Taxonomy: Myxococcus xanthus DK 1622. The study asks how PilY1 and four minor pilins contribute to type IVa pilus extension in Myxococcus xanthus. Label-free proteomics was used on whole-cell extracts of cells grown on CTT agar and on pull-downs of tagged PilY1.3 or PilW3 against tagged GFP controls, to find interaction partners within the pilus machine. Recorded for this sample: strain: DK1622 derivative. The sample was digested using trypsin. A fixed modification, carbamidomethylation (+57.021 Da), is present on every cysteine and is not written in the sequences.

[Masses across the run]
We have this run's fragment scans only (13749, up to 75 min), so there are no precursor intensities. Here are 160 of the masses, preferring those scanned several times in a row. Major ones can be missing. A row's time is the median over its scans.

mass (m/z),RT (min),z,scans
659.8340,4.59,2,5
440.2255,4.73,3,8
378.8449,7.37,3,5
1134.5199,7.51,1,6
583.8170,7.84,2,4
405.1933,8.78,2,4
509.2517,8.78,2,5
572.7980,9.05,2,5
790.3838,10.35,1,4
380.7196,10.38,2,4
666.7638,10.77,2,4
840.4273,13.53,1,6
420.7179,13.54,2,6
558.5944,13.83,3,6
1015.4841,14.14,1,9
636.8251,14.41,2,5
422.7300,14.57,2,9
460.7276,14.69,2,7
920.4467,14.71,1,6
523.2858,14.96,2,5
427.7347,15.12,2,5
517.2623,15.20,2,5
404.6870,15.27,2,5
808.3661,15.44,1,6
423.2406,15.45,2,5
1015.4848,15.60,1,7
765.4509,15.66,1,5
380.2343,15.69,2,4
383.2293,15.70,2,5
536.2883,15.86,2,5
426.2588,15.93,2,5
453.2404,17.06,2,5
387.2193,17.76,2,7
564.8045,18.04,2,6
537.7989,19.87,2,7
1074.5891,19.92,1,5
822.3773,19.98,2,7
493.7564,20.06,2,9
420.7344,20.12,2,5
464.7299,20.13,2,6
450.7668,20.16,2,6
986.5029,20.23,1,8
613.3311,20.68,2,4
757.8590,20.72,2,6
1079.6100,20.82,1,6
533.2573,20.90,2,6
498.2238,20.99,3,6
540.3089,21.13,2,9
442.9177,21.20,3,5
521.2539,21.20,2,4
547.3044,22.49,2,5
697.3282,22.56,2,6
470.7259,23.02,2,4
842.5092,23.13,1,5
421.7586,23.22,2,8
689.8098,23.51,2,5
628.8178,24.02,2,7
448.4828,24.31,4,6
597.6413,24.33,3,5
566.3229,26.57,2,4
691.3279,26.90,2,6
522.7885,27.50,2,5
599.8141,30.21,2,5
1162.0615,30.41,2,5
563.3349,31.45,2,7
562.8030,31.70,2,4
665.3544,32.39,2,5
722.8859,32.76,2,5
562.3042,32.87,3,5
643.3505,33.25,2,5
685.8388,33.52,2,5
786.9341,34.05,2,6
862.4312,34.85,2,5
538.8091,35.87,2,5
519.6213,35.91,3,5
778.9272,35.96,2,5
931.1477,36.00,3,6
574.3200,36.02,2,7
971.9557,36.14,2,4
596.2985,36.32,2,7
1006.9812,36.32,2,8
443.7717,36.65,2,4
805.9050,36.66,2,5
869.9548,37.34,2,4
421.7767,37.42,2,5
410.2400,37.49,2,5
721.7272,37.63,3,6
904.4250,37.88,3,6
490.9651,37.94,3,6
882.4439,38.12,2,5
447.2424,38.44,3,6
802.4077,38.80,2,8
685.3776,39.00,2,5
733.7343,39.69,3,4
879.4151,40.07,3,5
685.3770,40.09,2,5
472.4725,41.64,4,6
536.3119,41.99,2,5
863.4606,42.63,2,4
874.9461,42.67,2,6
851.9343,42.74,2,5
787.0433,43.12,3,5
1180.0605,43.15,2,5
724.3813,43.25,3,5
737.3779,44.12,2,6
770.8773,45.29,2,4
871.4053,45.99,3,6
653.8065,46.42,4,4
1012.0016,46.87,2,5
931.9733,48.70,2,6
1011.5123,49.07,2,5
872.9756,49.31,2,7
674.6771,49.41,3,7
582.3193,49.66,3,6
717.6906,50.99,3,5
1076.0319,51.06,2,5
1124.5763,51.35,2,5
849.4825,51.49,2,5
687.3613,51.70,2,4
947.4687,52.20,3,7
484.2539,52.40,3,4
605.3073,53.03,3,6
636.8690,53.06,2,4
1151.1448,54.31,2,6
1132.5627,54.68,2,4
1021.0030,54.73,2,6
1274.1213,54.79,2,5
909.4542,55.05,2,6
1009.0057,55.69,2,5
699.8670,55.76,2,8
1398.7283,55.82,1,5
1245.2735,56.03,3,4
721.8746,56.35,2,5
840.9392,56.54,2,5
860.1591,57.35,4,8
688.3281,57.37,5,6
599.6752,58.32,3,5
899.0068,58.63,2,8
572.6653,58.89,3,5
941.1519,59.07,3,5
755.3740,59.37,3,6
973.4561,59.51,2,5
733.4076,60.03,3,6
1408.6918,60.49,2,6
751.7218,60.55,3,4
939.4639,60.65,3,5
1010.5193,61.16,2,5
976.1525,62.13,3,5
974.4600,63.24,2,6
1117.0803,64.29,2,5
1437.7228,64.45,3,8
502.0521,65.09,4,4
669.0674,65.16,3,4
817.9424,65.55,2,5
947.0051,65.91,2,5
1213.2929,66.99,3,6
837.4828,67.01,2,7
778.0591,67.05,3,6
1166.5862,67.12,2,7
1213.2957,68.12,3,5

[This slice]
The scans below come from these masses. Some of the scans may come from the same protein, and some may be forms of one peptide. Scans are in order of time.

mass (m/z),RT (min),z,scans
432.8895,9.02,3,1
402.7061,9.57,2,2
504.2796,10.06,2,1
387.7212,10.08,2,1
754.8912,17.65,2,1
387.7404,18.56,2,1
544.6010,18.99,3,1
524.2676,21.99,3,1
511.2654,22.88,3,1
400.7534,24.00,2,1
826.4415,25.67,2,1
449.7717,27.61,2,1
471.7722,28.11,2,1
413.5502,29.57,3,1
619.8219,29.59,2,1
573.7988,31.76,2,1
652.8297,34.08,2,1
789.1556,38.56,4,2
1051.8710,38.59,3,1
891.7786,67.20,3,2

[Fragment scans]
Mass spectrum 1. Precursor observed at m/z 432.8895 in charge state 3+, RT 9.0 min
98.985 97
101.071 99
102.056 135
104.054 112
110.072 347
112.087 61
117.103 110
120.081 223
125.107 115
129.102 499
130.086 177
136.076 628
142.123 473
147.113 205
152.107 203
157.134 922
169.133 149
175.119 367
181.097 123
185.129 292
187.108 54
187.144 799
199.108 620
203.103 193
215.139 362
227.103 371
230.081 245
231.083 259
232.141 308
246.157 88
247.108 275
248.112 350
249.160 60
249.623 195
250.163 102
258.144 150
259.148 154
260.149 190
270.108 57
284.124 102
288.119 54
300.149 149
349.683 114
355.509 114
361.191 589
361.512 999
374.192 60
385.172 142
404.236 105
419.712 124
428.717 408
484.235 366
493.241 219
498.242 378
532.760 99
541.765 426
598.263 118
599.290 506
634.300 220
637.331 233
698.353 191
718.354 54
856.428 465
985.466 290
Rank 1: LTPEGTVTHEGR (secure, 99%)
Source protein: Uncharacterized protein (MXAN_1418, Q1DCE8)
Interpreted peaks:
imm(E) 102.056
imm(H) 110.072
imm(R-NH3) 112.087
y1 175.119
y3++ 181.097
a2 187.144
b2 215.139
y2 232.141
y4++ 249.623
int(GTV) 258.144
int(EGT-H2O) 270.108
int(PEG) 284.124
int(EGT) 288.119
y5++ 300.149
y6++ 349.683
y10+++ 361.512
int(TPEG) 385.172
y8-H2O++ 419.712
y8++ 428.717
y9-H2O++ 484.235
y9++ 493.241
y4 498.242
y10-H2O++ 532.760
y10++ 541.765
y5 599.290
y6 698.353
y8 856.428
y9 985.466

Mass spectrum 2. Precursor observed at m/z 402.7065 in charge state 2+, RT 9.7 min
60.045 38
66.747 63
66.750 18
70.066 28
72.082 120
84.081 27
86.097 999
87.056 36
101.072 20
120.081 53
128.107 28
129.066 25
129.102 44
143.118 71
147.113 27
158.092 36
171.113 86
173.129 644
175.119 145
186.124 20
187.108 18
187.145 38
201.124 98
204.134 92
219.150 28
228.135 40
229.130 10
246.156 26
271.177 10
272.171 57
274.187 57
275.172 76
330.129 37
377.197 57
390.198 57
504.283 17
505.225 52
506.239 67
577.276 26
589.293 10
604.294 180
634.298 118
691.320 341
Rank 1: LGGAEMAR (secure, 99%)
Source protein: Small ribosomal subunit protein uS3 (rpsC, Q1D769)
Interpreted peaks:
imm(L/I) 86.097
int(GA-CO) 101.072
int(GA) 129.066
a2 143.118
y1-NH3 158.092
b2 171.113
y1 175.119
b3 228.135
y2-NH3 229.130
y2 246.156
y3 377.197
y4 506.239
y5 577.276
y6 634.298
y7 691.320

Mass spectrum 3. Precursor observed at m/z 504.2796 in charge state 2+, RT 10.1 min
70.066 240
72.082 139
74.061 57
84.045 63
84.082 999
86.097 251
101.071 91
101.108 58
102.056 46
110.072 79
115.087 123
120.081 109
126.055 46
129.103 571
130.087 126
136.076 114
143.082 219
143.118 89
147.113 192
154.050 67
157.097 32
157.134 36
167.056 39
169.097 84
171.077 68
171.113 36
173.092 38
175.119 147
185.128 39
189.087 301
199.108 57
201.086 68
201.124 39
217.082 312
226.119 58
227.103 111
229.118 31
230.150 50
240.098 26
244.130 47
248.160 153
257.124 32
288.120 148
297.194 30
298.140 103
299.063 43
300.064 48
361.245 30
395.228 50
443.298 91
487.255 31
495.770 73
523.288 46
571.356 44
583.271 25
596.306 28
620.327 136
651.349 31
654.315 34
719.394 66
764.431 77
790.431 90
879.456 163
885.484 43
Rank 1: KDLQQFTK (secure, 99%)
Source protein: Small ribosomal subunit protein uS3 (rpsC, Q1D769)
Interpreted peaks:
imm(T) 74.061
imm(Q-NH3) 84.045
imm(K-NH3) 84.082
imm(L/I) 86.097
imm(Q) 101.071
a1 101.108
imm(F) 120.081
y1-H2O 129.103
y1-NH3 130.087
y1 147.113
b2-H2O 226.119
b2-NH3 227.103
y2-H2O 230.150
b2 244.130
y2 248.160
y3 395.228
parent-NH3++ 495.770
y4 523.288
b5-NH3 596.306
y5 651.349
y6 764.431
y7 879.456
Probably co-isolated: SEAVGSDITK, 2+, precursor 503.76. Ions: b2 217.082, b3 288.120, y3 361.245, y6 620.327, y7 719.394, y8 790.431

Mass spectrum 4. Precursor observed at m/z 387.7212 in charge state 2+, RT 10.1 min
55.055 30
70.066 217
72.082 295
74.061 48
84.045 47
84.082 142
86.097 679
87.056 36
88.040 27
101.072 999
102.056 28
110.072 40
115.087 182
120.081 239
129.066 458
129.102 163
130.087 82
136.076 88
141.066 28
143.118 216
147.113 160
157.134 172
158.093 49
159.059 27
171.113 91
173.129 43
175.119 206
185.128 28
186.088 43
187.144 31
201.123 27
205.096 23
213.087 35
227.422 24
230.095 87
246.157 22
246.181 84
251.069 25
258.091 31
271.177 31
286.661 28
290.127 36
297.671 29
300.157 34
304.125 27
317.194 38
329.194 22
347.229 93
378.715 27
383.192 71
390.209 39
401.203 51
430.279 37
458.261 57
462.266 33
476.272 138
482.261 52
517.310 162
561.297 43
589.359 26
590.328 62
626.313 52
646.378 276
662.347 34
Rank 1: GAGIETVK (secure, 99%)
Source protein: Small ribosomal subunit protein uS3 (rpsC, Q1D769)
Interpreted peaks:
imm(V) 72.082
imm(T) 74.061
imm(E-H2O) 84.045
imm(K-NH3) 84.082
imm(L/I) 86.097
a2 101.072
imm(E) 102.056
b2 129.066
y1-H2O 129.102
y1-NH3 130.087
int(GI-CO) 143.118
y1 147.113
a3 158.093
int(GI) 171.113
int(TV-CO) 173.129
b3 186.088
int(TV) 201.123
y2 246.181
int(GIE) 300.157
y3 347.229
parent-H2O++ 378.715
int(GIET) 401.203
y4-H2O 458.261
y4 476.272
y5 589.359
y6 646.378

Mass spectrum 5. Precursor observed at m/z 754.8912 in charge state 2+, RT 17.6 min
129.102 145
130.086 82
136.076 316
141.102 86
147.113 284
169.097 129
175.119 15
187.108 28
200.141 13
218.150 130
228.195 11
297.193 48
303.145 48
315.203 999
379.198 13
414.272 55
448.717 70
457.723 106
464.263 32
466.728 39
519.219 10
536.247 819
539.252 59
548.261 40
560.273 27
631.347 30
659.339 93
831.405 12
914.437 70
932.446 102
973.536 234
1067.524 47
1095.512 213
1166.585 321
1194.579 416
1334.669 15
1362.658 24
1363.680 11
Rank 1: YRTDPPTTYVPAK (secure, 99%)
Source protein: Uncharacterized protein (MXAN_2595, Q1D959)
Interpreted peaks:
y1-H2O 129.102
y1-NH3 130.086
imm(Y) 136.076
int(PA-CO) 141.102
y1 147.113
int(PA) 169.097
y2-H2O 200.141
y2 218.150
y3-H2O 297.193
b2-NH3 303.145
y3 315.203
y4 414.272
b8-H2O++ 457.723
b8++ 466.728
b4-NH3 519.219
b4 536.247
b9-H2O++ 539.252
b9++ 548.261
int(PPTTY) 560.273
int(PPTTYV) 659.339
b7 831.405
b8-H2O 914.437
b8 932.446
y9 973.536
b9 1095.512
a10 1166.585
b10 1194.579
a12 1334.669
b12 1362.658

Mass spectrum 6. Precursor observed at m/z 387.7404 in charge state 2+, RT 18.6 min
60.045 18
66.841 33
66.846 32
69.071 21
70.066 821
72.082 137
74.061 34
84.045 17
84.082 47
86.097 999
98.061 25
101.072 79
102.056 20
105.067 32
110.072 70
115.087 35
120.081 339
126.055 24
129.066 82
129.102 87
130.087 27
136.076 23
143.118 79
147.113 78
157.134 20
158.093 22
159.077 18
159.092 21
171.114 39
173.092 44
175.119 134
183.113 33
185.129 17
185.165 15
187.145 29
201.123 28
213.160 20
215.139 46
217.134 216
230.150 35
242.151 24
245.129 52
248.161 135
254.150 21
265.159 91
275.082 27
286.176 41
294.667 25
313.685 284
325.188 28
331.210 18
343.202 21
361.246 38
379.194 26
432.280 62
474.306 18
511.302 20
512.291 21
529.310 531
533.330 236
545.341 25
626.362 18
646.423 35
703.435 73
Rank 1: AGITALTK (secure, 99%)
Source protein: 3-oxoacyl-(Acyl-carrier-protein) reductase (MXAN_6909, Q1CX50)
Interpreted peaks:
imm(T) 74.061
imm(K-NH3) 84.082
imm(L/I) 86.097
a2 101.072
b2 129.066
y1-H2O 129.102
y1-NH3 130.087
y1 147.113
y2-H2O 230.150
b3 242.151
y2 248.161
int(ITA) 286.176
b4-H2O 325.188
b4 343.202
y3 361.246
y4 432.280
y5 533.330
y7 703.435

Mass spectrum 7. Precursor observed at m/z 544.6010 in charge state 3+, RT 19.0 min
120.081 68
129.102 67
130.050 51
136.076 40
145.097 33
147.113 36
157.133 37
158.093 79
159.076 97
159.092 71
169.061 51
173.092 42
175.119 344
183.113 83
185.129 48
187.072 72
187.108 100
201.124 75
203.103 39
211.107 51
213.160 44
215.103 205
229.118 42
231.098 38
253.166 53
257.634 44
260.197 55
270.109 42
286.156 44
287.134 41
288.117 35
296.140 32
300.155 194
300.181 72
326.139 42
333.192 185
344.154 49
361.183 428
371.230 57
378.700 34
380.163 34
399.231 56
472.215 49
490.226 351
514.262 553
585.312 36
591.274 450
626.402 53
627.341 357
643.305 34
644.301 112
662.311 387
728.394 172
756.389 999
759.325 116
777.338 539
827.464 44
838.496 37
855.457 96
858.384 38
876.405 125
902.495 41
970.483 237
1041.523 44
Rank 1: LREDIEVDATEGER (secure, 99%)
Source protein: Lipoprotein (MXAN_5737, Q1D0E9)
Interpreted peaks:
int(AT-CO) 145.097
y1-NH3 158.093
int(DA-CO) 159.076
int(AT) 173.092
y1 175.119
int(DA) 187.072
int(VD-CO) 187.108
int(DI-CO) 201.124
int(TE-CO) 203.103
int(VD) 215.103
int(DI) 229.118
int(TE) 231.098
b2-NH3 253.166
b4++ 257.634
int(DAT-H2O) 270.109
y2-NH3 287.134
int(DAT) 288.117
y5++ 296.140
y3-NH3 344.154
y3 361.183
b6++ 378.700
y7-H2O++ 380.163
b3 399.231
y4-H2O 472.215
y4 490.226
b4 514.262
y5 591.274
b5 627.341
y6-H2O 644.301
y6 662.311
a6 728.394
b6 756.389
y7-H2O 759.325
y7 777.338
a7 827.464
b7 855.457
y8 876.405
b8 970.483
b9 1041.523

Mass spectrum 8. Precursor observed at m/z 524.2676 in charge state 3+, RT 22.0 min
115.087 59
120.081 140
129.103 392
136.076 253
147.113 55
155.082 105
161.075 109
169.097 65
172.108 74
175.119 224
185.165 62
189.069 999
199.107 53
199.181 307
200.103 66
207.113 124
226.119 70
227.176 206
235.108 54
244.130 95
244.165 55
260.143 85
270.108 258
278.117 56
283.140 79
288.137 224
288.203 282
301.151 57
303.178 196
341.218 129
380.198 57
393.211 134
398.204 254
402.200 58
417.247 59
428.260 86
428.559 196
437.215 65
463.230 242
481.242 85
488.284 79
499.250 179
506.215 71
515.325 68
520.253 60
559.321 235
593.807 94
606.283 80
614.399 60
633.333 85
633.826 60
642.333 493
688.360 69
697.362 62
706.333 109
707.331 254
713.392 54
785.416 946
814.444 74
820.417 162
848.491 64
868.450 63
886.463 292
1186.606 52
Rank 1: MGVPGDKTPEAAELR (secure, 99%)
Source protein: Uncharacterized protein (MXAN_1418, Q1DCE8)
Interpreted peaks:
int(PG) 155.082
a2 161.075
y1 175.119
b2 189.069
int(TP) 199.107
int(DK) 244.130
a3 260.143
int(PGD) 270.108
b3 288.137
y2 288.203
int(GDK) 301.151
y7++ 393.211
int(PGDK) 398.204
int(GDKT) 402.200
y3 417.247
y12+++ 428.559
y4 488.284
int(PGDKT) 499.250
y5 559.321
y11++ 593.807
y12-H2O++ 633.333
y12-NH3++ 633.826
y12++ 642.333
y6 688.360
y7 785.416
y8-H2O 868.450
y8 886.463
y11 1186.606

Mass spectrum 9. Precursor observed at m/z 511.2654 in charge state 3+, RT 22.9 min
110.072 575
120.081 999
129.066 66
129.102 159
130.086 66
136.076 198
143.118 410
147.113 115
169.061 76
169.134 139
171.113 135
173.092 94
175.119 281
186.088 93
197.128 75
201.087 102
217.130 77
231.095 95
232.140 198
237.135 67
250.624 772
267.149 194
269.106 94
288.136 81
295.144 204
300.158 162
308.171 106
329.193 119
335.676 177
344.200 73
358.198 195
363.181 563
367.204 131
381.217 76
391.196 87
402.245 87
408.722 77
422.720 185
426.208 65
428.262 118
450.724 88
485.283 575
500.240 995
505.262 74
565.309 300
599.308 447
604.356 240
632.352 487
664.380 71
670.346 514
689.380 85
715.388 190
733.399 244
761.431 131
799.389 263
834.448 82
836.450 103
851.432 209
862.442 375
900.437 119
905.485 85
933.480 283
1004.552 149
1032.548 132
Rank 1: RATVGFTEAVHMGR (secure, 99%)
Source protein: Lipoprotein (MXAN_5737, Q1D0E9)
Interpreted peaks:
imm(H) 110.072
imm(F) 120.081
int(AV-CO) 143.118
int(AV) 171.113
int(AT) 173.092
y1 175.119
int(EA) 201.087
y2 232.140
int(VH) 237.135
y4++ 250.624
int(HM) 269.106
y5++ 300.158
int(AVH) 308.171
b3 329.193
y6++ 335.676
b7-H2O++ 358.198
y3 363.181
b7++ 367.204
y7-H2O++ 391.196
b8-H2O++ 422.720
b4 428.262
y8++ 450.724
b5 485.283
y4 500.240
parent-H2O+++ 505.262
y5 599.308
a6 604.356
b6 632.352
y6 670.346
b7-H2O 715.388
b7 733.399
y7 799.389
a8 834.448
b8 862.442
y8 900.437
a9 905.485
b9 933.480
a10 1004.552
b10 1032.548

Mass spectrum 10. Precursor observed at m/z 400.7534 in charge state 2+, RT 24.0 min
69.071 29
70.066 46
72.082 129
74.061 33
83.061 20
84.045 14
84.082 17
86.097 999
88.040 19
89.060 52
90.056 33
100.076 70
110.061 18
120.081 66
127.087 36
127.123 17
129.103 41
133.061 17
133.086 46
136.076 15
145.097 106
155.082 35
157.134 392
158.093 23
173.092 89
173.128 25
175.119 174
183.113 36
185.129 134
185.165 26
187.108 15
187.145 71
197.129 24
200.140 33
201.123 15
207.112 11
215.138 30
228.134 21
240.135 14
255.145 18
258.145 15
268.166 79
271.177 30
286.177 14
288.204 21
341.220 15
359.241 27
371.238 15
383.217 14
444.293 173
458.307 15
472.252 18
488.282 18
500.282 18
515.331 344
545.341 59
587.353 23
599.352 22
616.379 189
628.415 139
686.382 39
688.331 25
Rank 1: LAKEALR (outside chance, 35%); else AIASVLAR (outside chance, 25%); else LAASAVIR (outside chance, 10%); else ALASVLAR (outside chance, 5%)
Interpreted peaks, taking the likeliest candidate:
imm(E-H2O) 84.045
imm(K-NH3) 84.082
imm(L/I) 86.097
a2 157.134
y1-NH3 158.093
y1 175.119
b2 185.129
int(AK) 200.140
int(KE-H2O) 240.135
int(KE) 258.145
y2-NH3 271.177
y2 288.204
y3 359.241
y4 488.282
y5-NH3 599.352
y5 616.379

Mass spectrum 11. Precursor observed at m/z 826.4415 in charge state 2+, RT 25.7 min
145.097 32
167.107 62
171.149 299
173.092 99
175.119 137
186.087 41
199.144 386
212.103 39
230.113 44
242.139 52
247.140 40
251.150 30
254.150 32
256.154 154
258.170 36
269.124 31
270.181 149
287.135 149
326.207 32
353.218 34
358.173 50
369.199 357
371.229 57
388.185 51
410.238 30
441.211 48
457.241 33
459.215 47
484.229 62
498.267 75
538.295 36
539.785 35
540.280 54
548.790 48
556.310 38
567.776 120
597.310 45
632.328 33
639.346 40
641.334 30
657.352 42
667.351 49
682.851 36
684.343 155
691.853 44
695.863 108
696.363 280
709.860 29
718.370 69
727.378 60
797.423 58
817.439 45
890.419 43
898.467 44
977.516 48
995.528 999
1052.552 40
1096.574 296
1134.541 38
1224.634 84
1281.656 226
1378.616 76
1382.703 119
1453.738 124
Rank 1: VVATGQTPTLSLDGHR (secure, 99%)
Source protein: Lipoprotein (MXAN_5737, Q1D0E9)
Interpreted peaks:
int(AT-CO) 145.097
a2 171.149
int(AT) 173.092
y1 175.119
int(GQ) 186.087
b2 199.144
int(QT-H2O) 212.103
int(QT) 230.113
int(TGQ-H2O) 269.124
b3 270.181
int(TGQ) 287.135
b4-H2O 353.218
int(ATGQ) 358.173
y3 369.199
b4 371.229
int(TGQT) 388.185
b5-H2O 410.238
y4 484.229
y9++ 498.267
b6-H2O 538.295
y10-H2O++ 539.785
y10-NH3++ 540.280
y10++ 548.790
b6 556.310
y5 597.310
y12-H2O++ 632.328
b7-H2O 639.346
y12++ 641.334
b7 657.352
y13-H2O++ 682.851
y6 684.343
y13++ 691.853
y14-H2O++ 718.370
y14++ 727.378
y7 797.423
parent-H2O++ 817.439
y8 898.467
y9-H2O 977.516
y9 995.528
y10 1096.574
y11 1224.634
y12 1281.656
y13 1382.703
y14 1453.738

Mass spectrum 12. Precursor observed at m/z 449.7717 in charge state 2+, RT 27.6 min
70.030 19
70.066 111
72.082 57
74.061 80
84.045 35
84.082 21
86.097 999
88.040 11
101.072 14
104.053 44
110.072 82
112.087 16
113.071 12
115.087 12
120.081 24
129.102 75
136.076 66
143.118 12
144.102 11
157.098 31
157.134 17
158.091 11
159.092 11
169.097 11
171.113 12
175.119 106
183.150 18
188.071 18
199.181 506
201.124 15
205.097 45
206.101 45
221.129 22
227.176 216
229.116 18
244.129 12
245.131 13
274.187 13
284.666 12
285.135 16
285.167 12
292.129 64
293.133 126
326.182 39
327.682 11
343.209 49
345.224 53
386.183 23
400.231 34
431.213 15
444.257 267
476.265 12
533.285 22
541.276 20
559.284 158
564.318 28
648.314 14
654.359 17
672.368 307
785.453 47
Rank 1: LLLDTPAR (secure, 99%)
Source protein: Lipoprotein (MXAN_5737, Q1D0E9)
Interpreted peaks:
imm(P) 70.066
imm(T) 74.061
imm(L/I) 86.097
imm(D) 88.040
imm(R-NH3) 112.087
y1-NH3 158.091
int(PA) 169.097
y1 175.119
a2 199.181
int(LD-CO) 201.124
b2 227.176
int(LD) 229.116
y3-NH3 326.182
y6-H2O++ 327.682
y3 343.209
y4 444.257
y5-H2O 541.276
y5 559.284
y6-H2O 654.359
y6 672.368
y7 785.453

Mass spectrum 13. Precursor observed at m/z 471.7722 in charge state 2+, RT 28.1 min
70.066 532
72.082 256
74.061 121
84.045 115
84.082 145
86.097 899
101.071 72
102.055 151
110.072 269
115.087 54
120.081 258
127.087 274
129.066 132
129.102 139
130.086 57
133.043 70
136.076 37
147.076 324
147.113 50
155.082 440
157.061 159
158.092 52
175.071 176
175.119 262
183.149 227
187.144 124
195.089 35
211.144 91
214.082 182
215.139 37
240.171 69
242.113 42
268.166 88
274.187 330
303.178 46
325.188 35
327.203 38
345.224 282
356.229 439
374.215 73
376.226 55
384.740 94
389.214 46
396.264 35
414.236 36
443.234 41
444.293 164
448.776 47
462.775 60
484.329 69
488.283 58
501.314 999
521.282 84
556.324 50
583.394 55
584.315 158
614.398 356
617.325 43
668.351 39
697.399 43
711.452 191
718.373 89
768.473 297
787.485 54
Rank 1: SSGPLGVGLR (secure, 99%)
Source protein: FHA domain/TonB domain protein (MXAN_4867, Q1D2U8)
Interpreted peaks:
imm(P) 70.066
imm(V) 72.082
imm(L/I) 86.097
int(GP-CO) 127.087
a2 147.076
int(GP) 155.082
b2-H2O 157.061
y1-NH3 158.092
b2 175.071
y1 175.119
int(PL-CO) 183.149
int(PL) 211.144
b3-H2O 214.082
int(SGP) 242.113
int(GPL) 268.166
int(GPLG) 325.188
int(LGVG) 327.203
y3 345.224
y7++ 356.229
y8-NH3++ 376.226
y8++ 384.740
y4 444.293
y5 501.314
y6 614.398
y7 711.452
y8 768.473

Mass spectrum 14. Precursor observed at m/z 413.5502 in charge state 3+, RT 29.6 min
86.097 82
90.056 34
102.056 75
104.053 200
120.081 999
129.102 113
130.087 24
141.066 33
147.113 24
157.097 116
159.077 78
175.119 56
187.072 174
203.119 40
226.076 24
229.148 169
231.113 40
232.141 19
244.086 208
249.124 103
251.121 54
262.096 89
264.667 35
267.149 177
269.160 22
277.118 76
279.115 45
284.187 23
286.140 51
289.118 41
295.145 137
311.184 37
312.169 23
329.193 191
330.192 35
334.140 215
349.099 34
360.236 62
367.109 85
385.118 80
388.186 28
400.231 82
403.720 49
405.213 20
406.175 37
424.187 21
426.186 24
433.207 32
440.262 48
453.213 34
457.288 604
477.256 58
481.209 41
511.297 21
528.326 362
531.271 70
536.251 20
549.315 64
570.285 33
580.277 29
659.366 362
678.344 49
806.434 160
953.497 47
Rank 1: VGEFFMAPGRK (secure, 99%)
Source protein: FHA domain/TonB domain protein (MXAN_4867, Q1D2U8)
Interpreted peaks:
imm(E) 102.056
imm(M) 104.053
imm(F) 120.081
a2 129.102
y1-NH3 130.087
y1 147.113
b2 157.097
int(GE-CO) 159.077
int(GE) 187.072
y4++ 229.148
int(EF-CO) 249.124
int(FM-CO) 251.121
y5++ 264.667
int(FF-CO) 267.149
int(EF) 277.118
int(FM) 279.115
b3 286.140
int(FF) 295.145
int(PGR) 311.184
int(GEF) 334.140
y3 360.236
y7++ 403.720
a4 405.213
int(EFF-H2O) 406.175
int(EFF) 424.187
int(FFM) 426.186
b4 433.207
y4-NH3 440.262
y4 457.288
y8++ 477.256
int(GEFF) 481.209
y5-NH3 511.297
y5 528.326
y10++ 570.285
b5 580.277
y6 659.366
y7 806.434
y8 953.497

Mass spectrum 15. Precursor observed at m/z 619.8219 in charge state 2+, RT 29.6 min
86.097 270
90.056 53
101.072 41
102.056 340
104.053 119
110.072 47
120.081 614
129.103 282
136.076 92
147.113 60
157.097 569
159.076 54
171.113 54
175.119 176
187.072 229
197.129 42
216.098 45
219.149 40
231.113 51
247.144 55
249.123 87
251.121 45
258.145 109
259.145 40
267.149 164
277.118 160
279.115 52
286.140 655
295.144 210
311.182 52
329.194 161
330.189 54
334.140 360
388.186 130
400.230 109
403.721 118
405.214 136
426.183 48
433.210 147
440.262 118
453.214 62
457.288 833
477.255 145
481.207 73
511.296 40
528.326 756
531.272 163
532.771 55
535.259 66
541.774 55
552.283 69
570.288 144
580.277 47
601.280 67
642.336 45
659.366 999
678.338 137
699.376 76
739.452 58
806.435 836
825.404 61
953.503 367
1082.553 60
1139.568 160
Same neutral mass as scan 14, at another charge and at about the same time. The peaks in common include scan 14's y4, y5, y6, y7, y7++, y8, y8++ and y10++.
Rank 1: VGEFFMAPGRK (secure, 99%)
Source protein: FHA domain/TonB domain protein (MXAN_4867, Q1D2U8)
Interpreted peaks:
imm(E) 102.056
imm(M) 104.053
imm(F) 120.081
a2 129.103
y1 147.113
b2 157.097
int(GE-CO) 159.076
int(GE) 187.072
int(EF-CO) 249.123
int(FM-CO) 251.121
a3 258.145
int(FF-CO) 267.149
int(EF) 277.118
int(FM) 279.115
b3 286.140
int(FF) 295.144
int(PGR) 311.182
y6++ 330.189
int(GEF) 334.140
y7++ 403.721
a4 405.214
int(FFM) 426.183
b4 433.210
y4-NH3 440.262
y4 457.288
y8++ 477.255
int(GEFF) 481.207
y5-NH3 511.296
y5 528.326
y9-H2O++ 532.771
y9++ 541.774
a5 552.283
y10++ 570.288
b5 580.277
y6-NH3 642.336
y6 659.366
y7 806.435
y8 953.503
y9 1082.553
y10 1139.568

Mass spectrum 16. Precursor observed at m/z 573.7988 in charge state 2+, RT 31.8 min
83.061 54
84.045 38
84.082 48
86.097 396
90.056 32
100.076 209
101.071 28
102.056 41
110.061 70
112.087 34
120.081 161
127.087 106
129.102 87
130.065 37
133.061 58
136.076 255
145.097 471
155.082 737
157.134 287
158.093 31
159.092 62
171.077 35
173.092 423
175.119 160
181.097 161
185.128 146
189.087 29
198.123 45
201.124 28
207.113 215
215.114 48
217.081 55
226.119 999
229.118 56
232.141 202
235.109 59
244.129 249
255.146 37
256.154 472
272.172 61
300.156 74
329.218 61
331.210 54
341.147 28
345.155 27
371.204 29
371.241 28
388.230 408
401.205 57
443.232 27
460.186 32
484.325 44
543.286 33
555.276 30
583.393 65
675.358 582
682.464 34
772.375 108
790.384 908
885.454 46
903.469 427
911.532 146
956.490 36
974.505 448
Rank 1: ATALDTWGVGR (secure, 99%)
Source protein: Lipoprotein (MXAN_5737, Q1D0E9)
Interpreted peaks:
imm(L/I) 86.097
imm(R-NH3) 112.087
a2 145.097
b2-H2O 155.082
int(AL-CO) 157.134
y1-NH3 158.093
imm(W) 159.092
b2 173.092
y1 175.119
int(AL) 185.128
int(DT-CO) 189.087
int(LD-CO) 201.124
y2-NH3 215.114
int(DT) 217.081
b3-H2O 226.119
int(LD) 229.118
y2 232.141
b3 244.129
int(ALD) 300.156
y3 331.210
int(TWG) 345.155
y4-NH3 371.204
y4 388.230
int(TALD) 401.205
y8-H2O++ 443.232
int(DTWG) 460.186
b6-H2O 555.276
y6 675.358
y7-H2O 772.375
y7 790.384
y8-H2O 885.454
y8 903.469
y9-H2O 956.490
y9 974.505

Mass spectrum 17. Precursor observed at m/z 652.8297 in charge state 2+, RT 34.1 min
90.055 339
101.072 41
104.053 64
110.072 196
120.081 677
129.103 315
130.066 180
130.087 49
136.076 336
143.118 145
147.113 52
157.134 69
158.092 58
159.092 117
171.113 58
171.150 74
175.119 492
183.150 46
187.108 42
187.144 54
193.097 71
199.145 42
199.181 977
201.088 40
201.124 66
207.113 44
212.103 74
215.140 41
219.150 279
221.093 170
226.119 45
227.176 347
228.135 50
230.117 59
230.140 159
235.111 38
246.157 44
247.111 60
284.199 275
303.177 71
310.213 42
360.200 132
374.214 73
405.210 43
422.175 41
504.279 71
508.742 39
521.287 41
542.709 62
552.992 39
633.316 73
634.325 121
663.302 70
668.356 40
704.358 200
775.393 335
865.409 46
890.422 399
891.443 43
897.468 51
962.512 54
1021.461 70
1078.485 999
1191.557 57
Rank 1: ILGMDAAEVTER (secure, 99%)
Source protein: Uncharacterized protein (MXAN_1418, Q1DCE8)
Interpreted peaks:
imm(M) 104.053
int(LG-CO) 143.118
y1-NH3 158.092
int(LG) 171.113
y1 175.119
a2 199.181
int(AE) 201.088
int(VT) 201.124
b2 227.176
b3 284.199
y3 405.210
y4 504.279
y5 633.316
y6 704.358
y7 775.393
y8 890.422
y9 1021.461
y10 1078.485
y11 1191.557

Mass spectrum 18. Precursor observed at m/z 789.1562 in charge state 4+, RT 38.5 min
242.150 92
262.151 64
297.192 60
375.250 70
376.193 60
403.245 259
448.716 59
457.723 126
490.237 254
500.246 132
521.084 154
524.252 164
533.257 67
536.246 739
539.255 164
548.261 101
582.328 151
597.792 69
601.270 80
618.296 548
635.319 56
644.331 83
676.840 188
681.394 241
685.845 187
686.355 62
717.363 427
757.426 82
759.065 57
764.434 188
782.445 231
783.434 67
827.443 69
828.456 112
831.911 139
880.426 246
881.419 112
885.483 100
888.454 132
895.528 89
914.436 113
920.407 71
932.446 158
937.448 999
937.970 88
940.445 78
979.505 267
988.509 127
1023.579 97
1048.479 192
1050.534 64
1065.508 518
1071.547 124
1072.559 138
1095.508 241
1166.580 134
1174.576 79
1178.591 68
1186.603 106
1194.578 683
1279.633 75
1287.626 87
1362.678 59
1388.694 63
Relative to scan 5, this peptide measures about 1644.83 Da heavier. Shared peaks include that scan's b4, b8, b9, b9++, b10 and b12.
Rank 1: YRTDPPTTYVPAKGDIVTIQGYVQNNSR (secure, 99%)
Source protein: Uncharacterized protein (MXAN_2595, Q1D959)
Interpreted peaks:
int(IQ) 242.150
y2 262.151
int(PAK) 297.192
y3 376.193
b8-H2O++ 457.723
y4 490.237
y9-H2O++ 524.252
y9++ 533.257
b4 536.246
b9-H2O++ 539.255
b9++ 548.261
int(PAKGDI) 582.328
b10++ 597.792
y5-NH3 601.270
y5 618.296
y6 717.363
b15++ 831.911
y7 880.426
b16++ 888.454
b8-H2O 914.436
b8 932.446
y8 937.448
b18-H2O++ 979.505
b18++ 988.509
y9-NH3 1048.479
y9 1065.508
b9 1095.508
a10 1166.580
y10 1178.591
b10 1194.578
y11 1279.633
b12 1362.678

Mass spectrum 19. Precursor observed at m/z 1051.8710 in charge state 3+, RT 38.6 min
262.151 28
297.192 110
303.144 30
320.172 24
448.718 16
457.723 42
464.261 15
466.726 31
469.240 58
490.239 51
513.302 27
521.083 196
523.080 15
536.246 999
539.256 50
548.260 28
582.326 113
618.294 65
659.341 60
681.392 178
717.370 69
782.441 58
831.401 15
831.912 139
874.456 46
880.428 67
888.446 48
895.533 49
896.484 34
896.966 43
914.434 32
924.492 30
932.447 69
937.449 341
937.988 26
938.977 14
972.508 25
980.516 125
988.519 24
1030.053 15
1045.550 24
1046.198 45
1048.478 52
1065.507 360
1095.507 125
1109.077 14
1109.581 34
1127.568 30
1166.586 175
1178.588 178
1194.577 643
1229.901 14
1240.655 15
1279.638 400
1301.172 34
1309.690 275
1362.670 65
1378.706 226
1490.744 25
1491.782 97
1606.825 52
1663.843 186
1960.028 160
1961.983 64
The same neutral mass as scan 18, in a different charge state and at about the same time. Recurring here: that scan's y4, y5, y6, y7, y8, y9, y10 and y11.
Rank 1: YRTDPPTTYVPAKGDIVTIQGYVQNNSR (secure, 99%)
Source protein: Uncharacterized protein (MXAN_2595, Q1D959)
Interpreted peaks:
y2 262.151
int(PAK) 297.192
b2-NH3 303.144
b2 320.172
b8-H2O++ 457.723
b8++ 466.726
int(PAKGD) 469.240
y4 490.239
b4 536.246
b9-H2O++ 539.256
b9++ 548.260
int(PAKGDI) 582.326
y5 618.294
int(PPTTYV) 659.341
y6 717.370
b7 831.401
b15++ 831.912
y7 880.428
b16++ 888.446
y16++ 896.484
b8-H2O 914.434
b8 932.447
y8 937.449
b17++ 937.988
y18++ 980.516
b18++ 988.519
y19++ 1030.053
parent-NH3+++ 1046.198
y9-NH3 1048.478
y9 1065.507
b9 1095.507
b20++ 1109.077
b20++ 13C 1109.581
a10 1166.586
y10 1178.588
b10 1194.577
y11 1279.638
y24-NH3++ 1301.172
y24++ 1309.690
b12 1362.670
y12 1378.706
b13 1490.744
y13 1491.782
y14 1606.825
y15 1663.843
y18 1960.028

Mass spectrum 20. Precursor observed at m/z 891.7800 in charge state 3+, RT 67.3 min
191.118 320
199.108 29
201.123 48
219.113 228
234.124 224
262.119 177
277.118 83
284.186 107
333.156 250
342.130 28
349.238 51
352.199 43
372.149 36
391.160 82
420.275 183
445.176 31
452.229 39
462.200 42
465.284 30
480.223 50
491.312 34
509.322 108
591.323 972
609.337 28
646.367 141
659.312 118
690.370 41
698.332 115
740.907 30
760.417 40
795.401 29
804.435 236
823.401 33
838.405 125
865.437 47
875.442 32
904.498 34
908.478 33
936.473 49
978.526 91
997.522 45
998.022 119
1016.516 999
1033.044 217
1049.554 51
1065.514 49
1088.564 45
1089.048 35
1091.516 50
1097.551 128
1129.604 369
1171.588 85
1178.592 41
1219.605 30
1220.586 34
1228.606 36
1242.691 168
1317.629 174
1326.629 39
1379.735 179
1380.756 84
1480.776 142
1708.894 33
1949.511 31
Rank 1: AFNFEAGEVDITHLLPDSAPFQVR (secure, 99%)
Source protein: Lipoprotein (MXAN_5737, Q1D0E9)
Interpreted peaks:
a2 191.118
b2 219.113
int(FN-CO) 234.124
int(FN) 262.119
int(FE) 277.118
b3 333.156
int(ITH) 352.199
int(NFE) 391.160
a4 452.229
int(NFEA) 462.200
int(ITHL) 465.284
b4 480.223
y5 646.367
y12++ 690.370
y13++ 740.907
y7 804.435
y16++ 904.498
y18++ 997.522
y9 1016.516
y19++ 1033.044
y20-H2O++ 1088.564
y20-NH3++ 1089.048
y20++ 1097.551
y10 1129.604
y22-NH3++ 1219.605
y11 1242.691
y12 1379.735
y13 1480.776
y15 1708.894

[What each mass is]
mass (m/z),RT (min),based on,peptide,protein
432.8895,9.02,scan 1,LTPEGTVTHEGR,Uncharacterized protein (Q1DCE8)
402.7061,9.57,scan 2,LGGAEMAR,rpsC
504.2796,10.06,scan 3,KDLQQFTK,rpsC
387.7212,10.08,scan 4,GAGIETVK,rpsC
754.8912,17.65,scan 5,YRTDPPTTYVPAK,Uncharacterized protein (Q1D959)
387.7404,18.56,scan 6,AGITALTK,3-oxoacyl-(Acyl-carrier-protein) reductase (Q1CX50)
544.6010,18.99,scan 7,LREDIEVDATEGER,Lipoprotein (Q1D0E9)
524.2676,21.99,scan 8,MGVPGDKTPEAAELR,Uncharacterized protein (Q1DCE8)
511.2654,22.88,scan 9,RATVGFTEAVHMGR,Lipoprotein (Q1D0E9)
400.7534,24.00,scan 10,LAKEALR (only a guess),-
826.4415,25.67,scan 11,VVATGQTPTLSLDGHR,Lipoprotein (Q1D0E9)
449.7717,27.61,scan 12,LLLDTPAR,Lipoprotein (Q1D0E9)
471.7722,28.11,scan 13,SSGPLGVGLR,FHA domain/TonB domain protein (Q1D2U8)
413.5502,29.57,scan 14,VGEFFMAPGRK,FHA domain/TonB domain protein (Q1D2U8)
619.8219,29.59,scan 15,VGEFFMAPGRK,FHA domain/TonB domain protein (Q1D2U8)
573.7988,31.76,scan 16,ATALDTWGVGR,Lipoprotein (Q1D0E9)
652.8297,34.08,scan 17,ILGMDAAEVTER,Uncharacterized protein (Q1DCE8)
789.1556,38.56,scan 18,YRTDPPTTYVPAKGDIVTIQGYVQNNSR,Uncharacterized protein (Q1D959)
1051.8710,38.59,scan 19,YRTDPPTTYVPAKGDIVTIQGYVQNNSR,Uncharacterized protein (Q1D959)
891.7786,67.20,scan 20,AFNFEAGEVDITHLLPDSAPFQVR,Lipoprotein (Q1D0E9)

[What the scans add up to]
- Scans 1, 8 and 17: 3 peptides of Uncharacterized protein (MXAN_1418, Q1DCE8). These scans cover residues 98-109, 214-225 and 298-312 of its 378 residues.
- Scans 2, 3 and 4: 3 peptides of Small ribosomal subunit protein uS3 (rpsC, Q1D769). These scans cover residues 80-95 and 156-163 of its 220 residues.
- Scans 5, 18 and 19: 2 peptides of Uncharacterized protein (MXAN_2595, Q1D959). These scans cover residues 132-159 of its 370 residues.
- Scans 7, 9, 11, 12, 16 and 20: 6 peptides of Lipoprotein (MXAN_5737, Q1D0E9). These scans cover residues 39-46, 54-67, 71-86, 119-132 and 142-176 of its 198 residues.
- Scans 13, 14 and 15: 2 peptides of FHA domain/TonB domain protein (MXAN_4867, Q1D2U8). These scans cover residues 188-197 and 205-215 of its 640 residues.